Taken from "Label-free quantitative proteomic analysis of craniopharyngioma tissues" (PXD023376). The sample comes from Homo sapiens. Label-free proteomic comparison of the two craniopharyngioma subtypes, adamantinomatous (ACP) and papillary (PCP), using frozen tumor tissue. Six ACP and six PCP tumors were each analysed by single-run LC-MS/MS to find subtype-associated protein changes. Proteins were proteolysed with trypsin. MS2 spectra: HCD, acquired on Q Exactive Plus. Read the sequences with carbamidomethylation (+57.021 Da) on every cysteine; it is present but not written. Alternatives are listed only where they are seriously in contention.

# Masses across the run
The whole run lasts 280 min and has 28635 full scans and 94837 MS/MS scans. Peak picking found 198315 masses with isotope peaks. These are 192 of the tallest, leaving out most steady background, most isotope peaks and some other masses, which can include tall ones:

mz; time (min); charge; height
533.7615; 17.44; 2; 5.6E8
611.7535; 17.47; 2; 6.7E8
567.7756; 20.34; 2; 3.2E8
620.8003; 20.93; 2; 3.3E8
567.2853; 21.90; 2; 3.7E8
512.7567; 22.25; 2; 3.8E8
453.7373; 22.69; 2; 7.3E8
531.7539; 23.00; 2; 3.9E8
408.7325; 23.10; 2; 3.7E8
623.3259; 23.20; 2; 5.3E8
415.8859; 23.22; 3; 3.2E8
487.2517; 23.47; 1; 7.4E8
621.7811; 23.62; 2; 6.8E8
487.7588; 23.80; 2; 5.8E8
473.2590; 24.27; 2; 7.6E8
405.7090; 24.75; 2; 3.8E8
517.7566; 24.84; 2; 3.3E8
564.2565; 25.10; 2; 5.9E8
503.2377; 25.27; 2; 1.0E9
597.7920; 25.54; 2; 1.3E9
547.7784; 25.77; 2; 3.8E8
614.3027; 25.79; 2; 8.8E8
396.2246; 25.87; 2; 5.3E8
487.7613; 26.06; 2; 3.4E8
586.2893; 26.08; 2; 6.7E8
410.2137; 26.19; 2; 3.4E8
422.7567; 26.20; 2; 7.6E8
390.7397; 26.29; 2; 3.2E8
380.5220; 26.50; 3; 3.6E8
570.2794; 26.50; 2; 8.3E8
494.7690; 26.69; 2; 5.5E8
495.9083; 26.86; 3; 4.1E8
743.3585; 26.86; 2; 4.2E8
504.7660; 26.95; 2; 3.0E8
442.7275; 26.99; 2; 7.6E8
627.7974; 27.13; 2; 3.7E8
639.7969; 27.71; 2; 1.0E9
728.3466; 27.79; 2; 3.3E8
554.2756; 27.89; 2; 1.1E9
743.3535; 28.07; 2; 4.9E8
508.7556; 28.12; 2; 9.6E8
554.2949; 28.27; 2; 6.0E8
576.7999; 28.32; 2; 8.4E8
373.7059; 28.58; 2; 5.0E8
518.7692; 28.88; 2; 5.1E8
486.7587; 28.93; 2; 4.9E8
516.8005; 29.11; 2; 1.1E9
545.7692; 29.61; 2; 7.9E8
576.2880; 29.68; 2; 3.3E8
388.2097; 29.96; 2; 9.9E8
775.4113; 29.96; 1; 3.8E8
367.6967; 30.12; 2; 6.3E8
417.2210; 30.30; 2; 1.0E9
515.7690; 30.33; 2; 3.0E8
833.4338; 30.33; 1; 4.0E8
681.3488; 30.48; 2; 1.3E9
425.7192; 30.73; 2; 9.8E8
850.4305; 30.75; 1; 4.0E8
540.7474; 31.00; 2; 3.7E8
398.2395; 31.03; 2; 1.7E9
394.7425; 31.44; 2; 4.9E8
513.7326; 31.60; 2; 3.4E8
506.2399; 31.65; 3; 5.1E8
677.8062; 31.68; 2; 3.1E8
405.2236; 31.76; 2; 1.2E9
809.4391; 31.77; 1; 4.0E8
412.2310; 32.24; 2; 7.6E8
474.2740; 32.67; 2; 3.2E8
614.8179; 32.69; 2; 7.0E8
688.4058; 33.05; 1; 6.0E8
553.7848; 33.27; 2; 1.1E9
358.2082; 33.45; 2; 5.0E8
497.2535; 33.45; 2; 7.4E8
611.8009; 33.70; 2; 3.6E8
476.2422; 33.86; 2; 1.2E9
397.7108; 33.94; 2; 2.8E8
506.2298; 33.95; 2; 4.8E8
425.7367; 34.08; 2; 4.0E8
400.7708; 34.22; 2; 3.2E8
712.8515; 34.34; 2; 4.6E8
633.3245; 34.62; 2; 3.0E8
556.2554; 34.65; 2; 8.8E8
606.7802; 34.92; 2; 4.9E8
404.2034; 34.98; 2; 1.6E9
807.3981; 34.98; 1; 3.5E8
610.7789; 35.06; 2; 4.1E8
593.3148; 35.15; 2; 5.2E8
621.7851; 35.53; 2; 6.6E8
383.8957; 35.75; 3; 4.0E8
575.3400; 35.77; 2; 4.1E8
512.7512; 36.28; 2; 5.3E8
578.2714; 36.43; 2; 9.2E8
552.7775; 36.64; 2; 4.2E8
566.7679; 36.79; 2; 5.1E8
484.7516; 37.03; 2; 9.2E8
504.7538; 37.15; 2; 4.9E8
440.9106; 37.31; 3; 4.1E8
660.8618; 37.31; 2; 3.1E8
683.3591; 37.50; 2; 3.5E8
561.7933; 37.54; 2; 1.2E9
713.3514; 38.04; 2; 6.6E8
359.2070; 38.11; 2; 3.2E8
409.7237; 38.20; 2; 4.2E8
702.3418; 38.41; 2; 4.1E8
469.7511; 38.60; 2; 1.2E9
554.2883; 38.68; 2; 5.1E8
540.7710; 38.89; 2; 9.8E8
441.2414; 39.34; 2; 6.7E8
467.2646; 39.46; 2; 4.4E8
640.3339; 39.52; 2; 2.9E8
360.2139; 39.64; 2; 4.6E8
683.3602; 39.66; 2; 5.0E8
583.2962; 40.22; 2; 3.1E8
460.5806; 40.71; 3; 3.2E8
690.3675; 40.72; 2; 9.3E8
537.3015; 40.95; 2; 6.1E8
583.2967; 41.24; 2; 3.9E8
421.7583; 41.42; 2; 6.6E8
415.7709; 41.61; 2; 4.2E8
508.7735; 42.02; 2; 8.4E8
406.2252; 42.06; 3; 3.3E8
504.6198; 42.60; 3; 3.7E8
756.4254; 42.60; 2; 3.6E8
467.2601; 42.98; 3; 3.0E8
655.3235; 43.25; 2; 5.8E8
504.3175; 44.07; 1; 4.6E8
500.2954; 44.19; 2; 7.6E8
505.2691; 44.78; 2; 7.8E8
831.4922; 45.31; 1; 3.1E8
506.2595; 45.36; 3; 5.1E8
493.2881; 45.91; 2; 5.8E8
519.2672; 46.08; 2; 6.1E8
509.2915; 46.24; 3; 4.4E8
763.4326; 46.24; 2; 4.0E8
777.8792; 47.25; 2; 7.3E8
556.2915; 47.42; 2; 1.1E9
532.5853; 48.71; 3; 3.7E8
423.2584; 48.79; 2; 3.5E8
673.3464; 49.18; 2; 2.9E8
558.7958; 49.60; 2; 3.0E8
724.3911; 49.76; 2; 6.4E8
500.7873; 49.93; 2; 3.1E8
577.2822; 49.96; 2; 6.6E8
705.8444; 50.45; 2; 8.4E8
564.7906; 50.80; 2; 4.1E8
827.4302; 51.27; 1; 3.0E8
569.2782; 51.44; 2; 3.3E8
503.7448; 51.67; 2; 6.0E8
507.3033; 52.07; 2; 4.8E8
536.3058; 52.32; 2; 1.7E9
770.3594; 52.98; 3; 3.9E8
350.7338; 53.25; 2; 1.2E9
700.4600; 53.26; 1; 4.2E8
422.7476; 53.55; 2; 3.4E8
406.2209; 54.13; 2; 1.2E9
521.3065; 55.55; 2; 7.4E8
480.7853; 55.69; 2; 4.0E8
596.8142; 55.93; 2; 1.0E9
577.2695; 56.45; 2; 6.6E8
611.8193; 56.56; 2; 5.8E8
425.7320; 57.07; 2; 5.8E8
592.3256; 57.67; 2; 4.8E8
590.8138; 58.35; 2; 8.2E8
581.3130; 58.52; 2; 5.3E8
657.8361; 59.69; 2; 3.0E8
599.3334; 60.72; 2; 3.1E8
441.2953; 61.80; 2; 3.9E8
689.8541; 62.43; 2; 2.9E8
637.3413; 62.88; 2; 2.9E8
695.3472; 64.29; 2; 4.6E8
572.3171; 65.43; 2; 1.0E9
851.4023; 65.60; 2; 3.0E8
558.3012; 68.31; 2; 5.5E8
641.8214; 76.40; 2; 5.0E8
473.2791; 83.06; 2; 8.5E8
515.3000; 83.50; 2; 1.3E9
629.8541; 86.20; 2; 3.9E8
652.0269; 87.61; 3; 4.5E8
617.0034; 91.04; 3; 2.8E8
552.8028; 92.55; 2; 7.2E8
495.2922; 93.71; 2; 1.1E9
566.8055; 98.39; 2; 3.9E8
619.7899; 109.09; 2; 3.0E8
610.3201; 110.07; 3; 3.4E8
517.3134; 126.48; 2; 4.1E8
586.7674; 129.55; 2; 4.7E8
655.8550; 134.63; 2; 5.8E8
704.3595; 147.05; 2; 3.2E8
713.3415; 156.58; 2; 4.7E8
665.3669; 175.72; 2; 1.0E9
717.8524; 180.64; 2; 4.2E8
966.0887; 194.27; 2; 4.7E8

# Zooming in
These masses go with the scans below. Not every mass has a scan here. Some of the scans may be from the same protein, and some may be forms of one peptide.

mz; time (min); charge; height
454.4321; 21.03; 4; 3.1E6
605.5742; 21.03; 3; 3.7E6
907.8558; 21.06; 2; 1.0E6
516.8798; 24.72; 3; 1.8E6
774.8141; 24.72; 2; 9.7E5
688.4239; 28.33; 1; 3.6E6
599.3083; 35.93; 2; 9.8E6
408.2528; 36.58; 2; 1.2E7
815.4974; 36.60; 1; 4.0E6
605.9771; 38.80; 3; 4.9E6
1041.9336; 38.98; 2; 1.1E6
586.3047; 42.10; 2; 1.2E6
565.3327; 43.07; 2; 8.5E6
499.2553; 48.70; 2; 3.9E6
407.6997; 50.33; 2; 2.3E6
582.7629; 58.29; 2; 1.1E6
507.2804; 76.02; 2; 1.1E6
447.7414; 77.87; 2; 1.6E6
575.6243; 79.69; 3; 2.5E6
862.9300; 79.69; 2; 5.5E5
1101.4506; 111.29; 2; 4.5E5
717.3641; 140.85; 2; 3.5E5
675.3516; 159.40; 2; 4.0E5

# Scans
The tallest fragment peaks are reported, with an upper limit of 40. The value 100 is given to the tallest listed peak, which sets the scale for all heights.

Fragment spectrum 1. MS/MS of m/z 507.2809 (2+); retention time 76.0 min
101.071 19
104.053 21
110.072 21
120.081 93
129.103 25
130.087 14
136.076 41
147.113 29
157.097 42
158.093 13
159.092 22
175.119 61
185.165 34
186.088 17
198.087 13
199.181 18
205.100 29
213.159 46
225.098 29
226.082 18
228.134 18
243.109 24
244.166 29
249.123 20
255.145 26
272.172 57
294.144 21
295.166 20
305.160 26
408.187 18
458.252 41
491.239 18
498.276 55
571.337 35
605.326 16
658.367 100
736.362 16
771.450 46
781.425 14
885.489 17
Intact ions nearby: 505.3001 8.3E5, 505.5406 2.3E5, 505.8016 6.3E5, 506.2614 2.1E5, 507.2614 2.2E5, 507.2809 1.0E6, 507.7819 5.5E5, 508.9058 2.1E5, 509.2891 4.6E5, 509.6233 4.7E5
Hits:
1) QNISLWPR (99%)
Source protein: C-type lectin domain family 4 member K (CD207, Q9UJ71)
Matched peaks: a1 = 101.071 | y1-NH3 = 158.093 | Imm-W = 159.092 | y1 = 175.119 | b2-H2O = 225.098 | b2-NH3 = 226.082 | internal-NI = 228.134 | b2 = 243.109 | y2-NH3 = 255.145 | y2 = 272.172 | y3 = 458.252 | precursor-H2O++ = 498.276 | y4 = 571.337 | y5 = 658.367 | y6 = 771.450 | y7 = 885.489

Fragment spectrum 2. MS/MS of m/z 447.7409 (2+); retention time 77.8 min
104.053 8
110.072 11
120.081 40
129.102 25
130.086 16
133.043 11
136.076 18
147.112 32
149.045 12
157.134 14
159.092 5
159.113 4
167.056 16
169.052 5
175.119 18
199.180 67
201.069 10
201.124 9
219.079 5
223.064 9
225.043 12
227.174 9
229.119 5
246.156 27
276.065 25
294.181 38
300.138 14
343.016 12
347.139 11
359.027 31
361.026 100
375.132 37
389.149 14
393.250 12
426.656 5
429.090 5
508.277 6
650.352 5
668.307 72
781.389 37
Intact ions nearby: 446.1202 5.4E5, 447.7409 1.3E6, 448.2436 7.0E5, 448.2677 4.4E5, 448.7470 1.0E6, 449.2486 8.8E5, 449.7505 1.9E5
Hits:
1) LLCDVFK (99%)
Source protein: Long-chain fatty acid transport protein 6 (SLC27A6, Q9Y2P4)
Matched peaks: Imm-F = 120.081 | y1-H2O = 129.102 | y1-NH3 = 130.086 | Imm-C(cam) = 133.043 | y1 = 147.112 | a2 = 199.180 | b2 = 227.174 | internal-CD = 276.065 | y2 = 294.181 | internal-CDV = 375.132 | internal-LCD = 389.149 | y3 = 393.250 | y4 = 508.277 | y5 = 668.307 | y6 = 781.389

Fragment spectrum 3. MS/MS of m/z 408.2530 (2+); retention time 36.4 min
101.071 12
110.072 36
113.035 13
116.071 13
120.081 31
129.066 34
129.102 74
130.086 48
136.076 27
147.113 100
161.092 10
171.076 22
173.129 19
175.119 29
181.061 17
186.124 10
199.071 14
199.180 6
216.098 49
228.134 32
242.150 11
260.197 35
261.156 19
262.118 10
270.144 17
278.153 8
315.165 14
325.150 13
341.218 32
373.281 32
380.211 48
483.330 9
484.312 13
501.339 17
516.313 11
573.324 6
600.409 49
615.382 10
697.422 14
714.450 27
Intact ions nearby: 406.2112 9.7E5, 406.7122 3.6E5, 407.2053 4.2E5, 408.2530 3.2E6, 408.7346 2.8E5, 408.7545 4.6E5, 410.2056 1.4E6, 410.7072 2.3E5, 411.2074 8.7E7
Hits:
1) TNVQLLK (99%)
Source protein: C-type lectin domain family 4 member K (CD207, Q9UJ71)
Matched peaks: Imm-Q = 101.071 | y1-H2O = 129.102 | y1-NH3 = 130.086 | y1 = 147.113 | b2-NH3 = 199.071 | b2 = 216.098 | internal-VQ = 228.134 | internal-QL = 242.150 | y2 = 260.197 | b3 = 315.165 | internal-VQL = 341.218 | y3 = 373.281 | y4-H2O = 483.330 | y4-NH3 = 484.312 | y4 = 501.339 | y5 = 600.409 | y6-NH3 = 697.422 | y6 = 714.450

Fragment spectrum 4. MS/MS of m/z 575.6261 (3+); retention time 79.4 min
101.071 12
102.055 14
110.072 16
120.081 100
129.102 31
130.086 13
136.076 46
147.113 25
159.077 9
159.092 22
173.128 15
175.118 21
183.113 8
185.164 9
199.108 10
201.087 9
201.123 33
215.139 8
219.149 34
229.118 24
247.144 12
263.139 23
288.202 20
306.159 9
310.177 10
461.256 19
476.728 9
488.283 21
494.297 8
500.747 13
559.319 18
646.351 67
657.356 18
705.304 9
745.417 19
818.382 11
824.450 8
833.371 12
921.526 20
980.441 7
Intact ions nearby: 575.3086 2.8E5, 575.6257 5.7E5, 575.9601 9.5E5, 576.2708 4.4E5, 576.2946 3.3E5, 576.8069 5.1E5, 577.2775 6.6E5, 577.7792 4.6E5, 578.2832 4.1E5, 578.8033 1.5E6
Hits:
1) VFDKDGNGFVSAAELR (99%)
Source protein: Calmodulin-like protein 3 (CALML3, P27482)
Matched peaks: Imm-E = 102.055 | Imm-F = 120.081 | internal-SA = 159.077 | y1 = 175.118 | internal-AE = 201.087 | a2 = 219.149 | b2 = 247.144 | y2 = 288.202 | y4 = 488.283 | y5 = 559.319 | y6 = 646.351 | y7 = 745.417 | b8 = 833.371 | b9 = 980.441

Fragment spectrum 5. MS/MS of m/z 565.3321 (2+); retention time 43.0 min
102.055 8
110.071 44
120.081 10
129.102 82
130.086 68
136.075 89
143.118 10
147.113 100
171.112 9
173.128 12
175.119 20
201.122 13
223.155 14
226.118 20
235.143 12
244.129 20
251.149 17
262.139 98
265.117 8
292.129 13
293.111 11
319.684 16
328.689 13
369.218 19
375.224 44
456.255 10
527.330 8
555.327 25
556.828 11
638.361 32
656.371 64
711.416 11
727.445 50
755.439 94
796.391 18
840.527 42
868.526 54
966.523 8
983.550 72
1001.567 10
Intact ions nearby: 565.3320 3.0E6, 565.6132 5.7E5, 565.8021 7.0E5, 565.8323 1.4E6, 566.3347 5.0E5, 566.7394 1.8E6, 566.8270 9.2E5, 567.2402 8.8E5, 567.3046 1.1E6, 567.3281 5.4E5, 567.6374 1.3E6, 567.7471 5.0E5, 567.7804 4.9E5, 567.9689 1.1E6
Hits:
1) RGELVTVLDK (99%)
Source protein: Long-chain fatty acid transport protein 6 (SLC27A6, Q9Y2P4)
Matched peaks: Imm-E = 102.055 | y1-H2O = 129.102 | y1-NH3 = 130.086 | y1 = 147.113 | internal-VT-CO = 173.128 | internal-VT = 201.122 | y2-H2O = 244.129 | y2 = 262.139 | b6-H2O++ = 319.684 | b6++ = 328.689 | b7-H2O++ = 369.218 | y3 = 375.224 | b4 = 456.255 | a5 = 527.330 | b5 = 555.327 | b6-H2O = 638.361 | b6 = 656.371 | a7 = 727.445 | b7 = 755.439 | a8 = 840.527 | b8 = 868.526 | b9-NH3 = 966.523 | b9 = 983.550

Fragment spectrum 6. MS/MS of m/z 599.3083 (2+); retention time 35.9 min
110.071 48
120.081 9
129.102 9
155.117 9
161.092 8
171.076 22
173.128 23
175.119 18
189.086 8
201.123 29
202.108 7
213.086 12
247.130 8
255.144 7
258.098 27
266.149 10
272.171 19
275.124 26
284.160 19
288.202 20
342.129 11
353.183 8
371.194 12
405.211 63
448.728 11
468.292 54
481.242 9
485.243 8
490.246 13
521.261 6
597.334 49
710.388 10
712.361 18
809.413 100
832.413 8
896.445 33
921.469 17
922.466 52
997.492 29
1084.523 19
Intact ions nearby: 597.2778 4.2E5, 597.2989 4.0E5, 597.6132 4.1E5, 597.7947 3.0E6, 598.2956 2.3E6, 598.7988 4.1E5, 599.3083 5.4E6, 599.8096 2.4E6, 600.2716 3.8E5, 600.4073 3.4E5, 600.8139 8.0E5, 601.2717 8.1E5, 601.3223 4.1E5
Hits:
1) LSTSPDEPVPR (99%)
Source protein: Long-chain fatty acid transport protein 6 (SLC27A6, Q9Y2P4)
Matched peaks: internal-ST-CO = 161.092 | internal-ST-H2O = 171.076 | a2 = 173.128 | y1 = 175.119 | internal-ST = 189.086 | b2 = 201.123 | internal-PD = 213.086 | y2-NH3 = 255.144 | y2 = 272.171 | b3-H2O = 284.160 | internal-PDE = 342.129 | b4-H2O = 371.194 | y7++ = 405.211 | y8++ = 448.728 | y4 = 468.292 | y9-H2O++ = 490.246 | y5 = 597.334 | y6 = 712.361 | y7 = 809.413 | y8 = 896.445 | y9 = 997.492 | y10 = 1084.523

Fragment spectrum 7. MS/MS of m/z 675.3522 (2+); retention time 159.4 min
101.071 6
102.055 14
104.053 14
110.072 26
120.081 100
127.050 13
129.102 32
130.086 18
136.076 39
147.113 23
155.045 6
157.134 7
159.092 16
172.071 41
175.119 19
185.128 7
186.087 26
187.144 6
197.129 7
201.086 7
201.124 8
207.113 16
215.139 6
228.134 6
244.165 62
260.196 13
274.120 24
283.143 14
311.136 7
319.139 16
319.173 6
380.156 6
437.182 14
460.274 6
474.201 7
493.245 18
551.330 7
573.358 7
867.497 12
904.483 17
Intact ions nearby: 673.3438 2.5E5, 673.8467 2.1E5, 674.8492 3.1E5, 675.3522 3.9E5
Hits:
1) GNFYYFSLIPK at M+1 (99%)
Source protein: C-type lectin domain family 4 member K (CD207, Q9UJ71)
Matched peaks: Imm-F = 120.081 | y1-H2O = 129.102 | y1-NH3 = 130.086 | Imm-Y = 136.076 | y1 = 147.113 | b2-NH3 = 155.045 | b2 = 172.071 | internal-SL = 201.124 | y2 = 244.165 | internal-FY-CO = 283.143 | internal-FY = 311.136 | b3 = 319.139 | internal-FYY = 474.201 | y7 = 867.497

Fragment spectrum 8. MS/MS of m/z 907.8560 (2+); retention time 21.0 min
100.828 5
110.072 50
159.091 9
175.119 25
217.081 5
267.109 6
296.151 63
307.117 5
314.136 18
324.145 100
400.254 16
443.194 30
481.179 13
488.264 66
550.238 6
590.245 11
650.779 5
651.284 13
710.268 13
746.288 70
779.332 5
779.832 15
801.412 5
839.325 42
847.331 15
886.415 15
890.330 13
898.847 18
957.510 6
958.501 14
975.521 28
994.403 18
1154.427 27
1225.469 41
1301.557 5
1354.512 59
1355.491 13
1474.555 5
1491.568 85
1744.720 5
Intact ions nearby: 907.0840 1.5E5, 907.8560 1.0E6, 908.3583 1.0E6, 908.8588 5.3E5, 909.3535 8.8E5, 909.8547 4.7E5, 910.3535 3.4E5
Hits:
1) HWHEACFHCSQCR (99%)
Source protein: Four and a half LIM domains protein 2 (FHL2, Q14192)
Matched peaks: Imm-H = 110.072 | Imm-W = 159.091 | y1 = 175.119 | internal-HE = 267.109 | a2 = 296.151 | b2 = 324.145 | b3-H2O = 443.194 | y4 = 550.238 | b4 = 590.245 | y5 = 710.268 | y11++ = 746.288 | y12++ = 839.325 | y6 = 847.331 | precursor-H2O++ = 898.847 | y7 = 994.403 | y8 = 1154.427 | y9 = 1225.469 | y10 = 1354.512 | y11-NH3 = 1474.555 | y11 = 1491.568

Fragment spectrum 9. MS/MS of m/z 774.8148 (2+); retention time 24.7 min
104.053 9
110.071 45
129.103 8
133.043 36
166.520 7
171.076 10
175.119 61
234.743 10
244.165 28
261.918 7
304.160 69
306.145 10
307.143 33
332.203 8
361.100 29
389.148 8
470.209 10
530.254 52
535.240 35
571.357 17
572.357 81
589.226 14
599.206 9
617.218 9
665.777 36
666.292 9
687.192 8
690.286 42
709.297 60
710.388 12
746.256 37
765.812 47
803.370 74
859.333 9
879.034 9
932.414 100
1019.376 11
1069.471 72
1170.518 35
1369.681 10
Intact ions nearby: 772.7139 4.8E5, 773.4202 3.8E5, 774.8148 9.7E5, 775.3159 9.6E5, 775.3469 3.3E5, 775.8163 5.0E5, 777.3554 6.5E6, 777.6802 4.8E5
Hits:
1) MSCTHELCPEER (99%)
Source protein: Nck-associated protein 1 (NCKAP1, Q9Y2A7)
Matched peaks: Imm-M = 104.053 | Imm-H = 110.071 | Imm-C(cam) = 133.043 | y1 = 175.119 | y2 = 304.160 | b3-H2O = 361.100 | y4 = 530.254 | y8++ = 535.240 | b5-H2O = 599.206 | b5 = 617.218 | y10++ = 665.777 | y5 = 690.286 | y11++ = 709.297 | b6 = 746.256 | precursor-H2O++ = 765.812 | y6 = 803.370 | b7 = 859.333 | y7 = 932.414 | b8 = 1019.376 | y8 = 1069.471 | y9 = 1170.518

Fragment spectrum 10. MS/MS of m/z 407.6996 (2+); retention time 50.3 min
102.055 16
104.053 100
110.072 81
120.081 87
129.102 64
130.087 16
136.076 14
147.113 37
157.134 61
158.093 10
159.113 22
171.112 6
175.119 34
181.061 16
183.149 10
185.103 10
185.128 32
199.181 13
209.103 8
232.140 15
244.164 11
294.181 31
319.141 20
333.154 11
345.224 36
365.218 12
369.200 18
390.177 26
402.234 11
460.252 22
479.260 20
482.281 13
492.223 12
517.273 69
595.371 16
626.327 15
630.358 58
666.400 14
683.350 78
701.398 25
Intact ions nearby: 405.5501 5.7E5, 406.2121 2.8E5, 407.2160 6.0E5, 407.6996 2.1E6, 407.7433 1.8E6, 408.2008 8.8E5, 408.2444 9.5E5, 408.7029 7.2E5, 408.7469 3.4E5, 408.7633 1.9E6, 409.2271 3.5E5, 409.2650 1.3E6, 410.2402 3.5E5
Hits:
1) MGFNAFK (99%)
Source protein: Grancalcin (GCA, P28676)
Matched peaks: Imm-M = 104.053 | Imm-F = 120.081 | y1-H2O = 129.102 | y1-NH3 = 130.087 | y1 = 147.113 | y2 = 294.181 | internal-GFN = 319.141 | internal-FNA = 333.154 | y3 = 365.218 | internal-GFNA = 390.177 | y4 = 479.260 | y5 = 626.327 | y6 = 683.350

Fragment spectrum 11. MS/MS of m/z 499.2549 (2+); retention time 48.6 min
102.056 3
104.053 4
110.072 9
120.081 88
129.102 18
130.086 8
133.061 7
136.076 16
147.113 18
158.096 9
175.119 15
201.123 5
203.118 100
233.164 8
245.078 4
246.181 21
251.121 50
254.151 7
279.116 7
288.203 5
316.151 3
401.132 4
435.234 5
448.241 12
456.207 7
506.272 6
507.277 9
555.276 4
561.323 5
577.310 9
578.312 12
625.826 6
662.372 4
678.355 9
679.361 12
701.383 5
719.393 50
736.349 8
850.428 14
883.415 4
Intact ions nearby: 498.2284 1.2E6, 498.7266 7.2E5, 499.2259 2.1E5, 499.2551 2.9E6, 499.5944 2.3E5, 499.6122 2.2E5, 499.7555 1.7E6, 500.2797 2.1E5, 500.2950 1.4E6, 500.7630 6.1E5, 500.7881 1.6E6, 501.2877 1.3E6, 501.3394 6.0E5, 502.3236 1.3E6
Hits:
1) FMGTISDVK (99%)
Source protein: C-type lectin domain family 4 member K (CD207, Q9UJ71)
Matched peaks: Imm-M = 104.053 | Imm-F = 120.081 | y1-H2O = 129.102 | y1-NH3 = 130.086 | y1 = 147.113 | internal-IS = 201.123 | y2 = 246.181 | a2 = 251.121 | b2 = 279.116 | internal-ISD = 316.151 | y4 = 448.241 | y5 = 561.323 | y6 = 662.372 | y7-H2O = 701.383 | y7 = 719.393 | y8 = 850.428

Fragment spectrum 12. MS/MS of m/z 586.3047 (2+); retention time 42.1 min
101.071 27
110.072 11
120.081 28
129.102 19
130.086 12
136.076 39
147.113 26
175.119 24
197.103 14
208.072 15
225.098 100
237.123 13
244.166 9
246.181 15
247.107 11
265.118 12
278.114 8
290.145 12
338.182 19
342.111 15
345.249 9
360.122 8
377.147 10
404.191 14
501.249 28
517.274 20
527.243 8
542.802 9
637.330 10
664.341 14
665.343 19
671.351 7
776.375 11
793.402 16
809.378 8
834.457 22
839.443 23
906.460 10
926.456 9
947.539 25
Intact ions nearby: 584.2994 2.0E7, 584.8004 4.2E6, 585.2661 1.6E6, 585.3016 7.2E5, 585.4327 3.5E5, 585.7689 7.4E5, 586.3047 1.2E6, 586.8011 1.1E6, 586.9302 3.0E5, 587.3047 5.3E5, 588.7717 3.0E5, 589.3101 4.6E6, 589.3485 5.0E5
Hits:
1) FGQPAAVPCPK (90%)
Source protein: Cadherin EGF LAG seven-pass G-type receptor 1 (CELSR1, Q9NYQ6)
Matched peaks: Imm-Q = 101.071 | Imm-F = 120.081 | y1-H2O = 129.102 | y1-NH3 = 130.086 | y1 = 147.113 | y2 = 244.166 | y3 = 404.191 | b5 = 501.249 | b7 = 671.351 | y8 = 839.443

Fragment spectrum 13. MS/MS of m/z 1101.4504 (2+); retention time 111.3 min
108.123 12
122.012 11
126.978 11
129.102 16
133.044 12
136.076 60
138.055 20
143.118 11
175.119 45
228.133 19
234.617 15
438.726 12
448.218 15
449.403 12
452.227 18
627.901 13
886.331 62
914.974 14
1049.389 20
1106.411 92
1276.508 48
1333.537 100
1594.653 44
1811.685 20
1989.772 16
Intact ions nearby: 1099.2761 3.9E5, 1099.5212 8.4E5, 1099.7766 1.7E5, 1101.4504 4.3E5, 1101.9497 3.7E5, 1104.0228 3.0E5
Hits:
1) GLGYGCGGFGGLGYGCGCGGYR (99%)
Source protein: Keratin-associated protein 19-6 (KRTAP19-6, Q3LI70) (or a close relative)
Matched peaks: Imm-C(cam) = 133.044 | Imm-Y = 136.076 | a2 = 143.118 | y1 = 175.119 | b3 = 228.133 | b5 = 448.218 | y4 = 452.227 | y8 = 886.331 | y9 = 1049.389 | y10 = 1106.411 | y12 = 1276.508 | y13 = 1333.537 | y16 = 1594.653 | y18 = 1811.685

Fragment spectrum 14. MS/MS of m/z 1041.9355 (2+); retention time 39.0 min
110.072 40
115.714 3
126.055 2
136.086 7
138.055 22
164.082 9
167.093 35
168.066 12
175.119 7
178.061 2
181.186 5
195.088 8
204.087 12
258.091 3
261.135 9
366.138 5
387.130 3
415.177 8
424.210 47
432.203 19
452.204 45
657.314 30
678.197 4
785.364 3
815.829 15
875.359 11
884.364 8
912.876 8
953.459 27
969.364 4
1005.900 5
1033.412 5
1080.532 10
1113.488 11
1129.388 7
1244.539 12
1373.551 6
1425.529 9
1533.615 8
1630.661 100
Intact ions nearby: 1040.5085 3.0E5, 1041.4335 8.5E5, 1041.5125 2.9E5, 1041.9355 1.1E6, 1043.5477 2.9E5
Hits:
1) AWGHPCEMCPAQPQPCR at M+1 (99%)
Source protein: Fibrillin-2 (FBN2, P35556)
Matched peaks: Imm-H = 110.072 | internal-GH-CO = 167.093 | y1 = 175.119 | internal-GH = 195.088 | internal-PC = 258.091 | internal-PCE = 387.130 | y3-NH3 = 415.177 | a4 = 424.210 | y3 = 432.203 | b4 = 452.204 | y5 = 657.314 | y6 = 785.364 | y13++ = 815.829 | y14-H2O++ = 875.359 | y14++ = 884.364 | y15++ = 912.876 | y8 = 953.459 | b8 = 969.364 | y16++ = 1005.900 | y9 = 1113.488 | b9 = 1129.388 | y10 = 1244.539 | y11 = 1373.551 | b12 = 1425.529 | y12 = 1533.615 | y13 = 1630.661

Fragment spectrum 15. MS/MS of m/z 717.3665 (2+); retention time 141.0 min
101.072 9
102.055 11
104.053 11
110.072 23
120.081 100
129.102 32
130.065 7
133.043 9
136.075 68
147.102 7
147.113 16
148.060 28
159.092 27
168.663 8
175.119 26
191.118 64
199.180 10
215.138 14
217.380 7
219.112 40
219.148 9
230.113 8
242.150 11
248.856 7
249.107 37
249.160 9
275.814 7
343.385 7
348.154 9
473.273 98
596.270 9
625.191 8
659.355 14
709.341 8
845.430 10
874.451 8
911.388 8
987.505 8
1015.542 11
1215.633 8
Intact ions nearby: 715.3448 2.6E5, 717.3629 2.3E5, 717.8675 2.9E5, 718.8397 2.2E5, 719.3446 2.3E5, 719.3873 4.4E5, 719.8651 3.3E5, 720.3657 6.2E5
Hits:
1) AFEAGIWWPQTK (99%)
Source protein: Cadherin EGF LAG seven-pass G-type receptor 1 (CELSR1, Q9NYQ6)
Matched peaks: Imm-Q = 101.072 | Imm-E = 102.055 | Imm-F = 120.081 | y1-H2O = 129.102 | y1 = 147.113 | Imm-W = 159.092 | a2 = 191.118 | b2 = 219.112 | internal-QT = 230.113 | internal-AGI = 242.150 | b3 = 348.154 | y4 = 473.273 | y5 = 659.355 | y6 = 845.430 | y8 = 1015.542 | y10 = 1215.633

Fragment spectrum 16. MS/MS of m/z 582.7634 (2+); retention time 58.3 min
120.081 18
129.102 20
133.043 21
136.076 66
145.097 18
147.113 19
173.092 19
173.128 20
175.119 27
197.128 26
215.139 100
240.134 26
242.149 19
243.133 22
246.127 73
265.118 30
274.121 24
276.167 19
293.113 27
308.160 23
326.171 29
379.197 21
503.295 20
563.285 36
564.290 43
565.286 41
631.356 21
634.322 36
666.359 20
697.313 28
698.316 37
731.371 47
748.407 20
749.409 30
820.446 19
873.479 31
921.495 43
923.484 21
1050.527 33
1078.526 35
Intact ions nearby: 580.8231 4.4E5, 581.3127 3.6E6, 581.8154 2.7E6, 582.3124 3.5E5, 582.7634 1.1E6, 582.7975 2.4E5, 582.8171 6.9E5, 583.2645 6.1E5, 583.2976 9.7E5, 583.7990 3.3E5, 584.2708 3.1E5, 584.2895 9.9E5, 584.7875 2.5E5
Hits:
1) CLCPPDFAGK (90%)
Source protein: Latent-transforming growth factor beta-binding protein 4 (LTBP4, Q8N2S1)
Matched peaks: Imm-F = 120.081 | y1-H2O = 129.102 | a1 = 133.043 | y1 = 147.113 | a2 = 246.127 | b2 = 274.121 | y6 = 634.322 | y7 = 731.371

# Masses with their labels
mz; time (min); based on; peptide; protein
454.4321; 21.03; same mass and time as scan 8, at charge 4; HWHEACFHCSQCR; FHL2
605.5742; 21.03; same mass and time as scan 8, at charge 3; HWHEACFHCSQCR; FHL2
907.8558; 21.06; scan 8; HWHEACFHCSQCR; FHL2
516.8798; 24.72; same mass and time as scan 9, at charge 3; MSCTHELCPEER; NCKAP1
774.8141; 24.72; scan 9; MSCTHELCPEER; NCKAP1
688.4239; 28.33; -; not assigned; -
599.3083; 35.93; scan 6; LSTSPDEPVPR; SLC27A6
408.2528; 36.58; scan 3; TNVQLLK; CD207
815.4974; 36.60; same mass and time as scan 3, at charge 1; TNVQLLK; CD207
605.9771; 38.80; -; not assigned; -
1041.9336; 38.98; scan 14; AWGHPCEMCPAQPQPCR at M+1; FBN2
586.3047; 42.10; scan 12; FGQPAAVPCPK; CELSR1
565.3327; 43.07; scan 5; RGELVTVLDK; SLC27A6
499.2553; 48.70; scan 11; FMGTISDVK; CD207
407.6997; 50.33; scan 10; MGFNAFK; GCA
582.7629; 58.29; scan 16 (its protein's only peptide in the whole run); CLCPPDFAGK; LTBP4 (rests on one peptide)
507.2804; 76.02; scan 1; QNISLWPR; CD207
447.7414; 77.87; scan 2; LLCDVFK; SLC27A6
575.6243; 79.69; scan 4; VFDKDGNGFVSAAELR; CALML3
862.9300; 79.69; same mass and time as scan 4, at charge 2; VFDKDGNGFVSAAELR; CALML3
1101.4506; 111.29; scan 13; GLGYGCGGFGGLGYGCGCGGYR; KRTAP19-6 (or a close relative)
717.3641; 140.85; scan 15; AFEAGIWWPQTK; CELSR1
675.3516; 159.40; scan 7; GNFYYFSLIPK at M+1; CD207

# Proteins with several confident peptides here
- Scans 1, 3, 7 and 11: 4 peptides of C-type lectin domain family 4 member K (CD207, Q9UJ71). These scans cover residues 17-24, 67-82 and 204-214 of its 328 residues.
- Scans 2, 5 and 6: 3 peptides of Long-chain fatty acid transport protein 6 (SLC27A6, Q9Y2P4). These scans cover residues 50-59, 197-207 and 448-454 of its 619 residues.
- Scans 12 and 15: 2 peptides of Cadherin EGF LAG seven-pass G-type receptor 1 (CELSR1, Q9NYQ6). These scans cover residues 2058-2080 of its 3014 residues.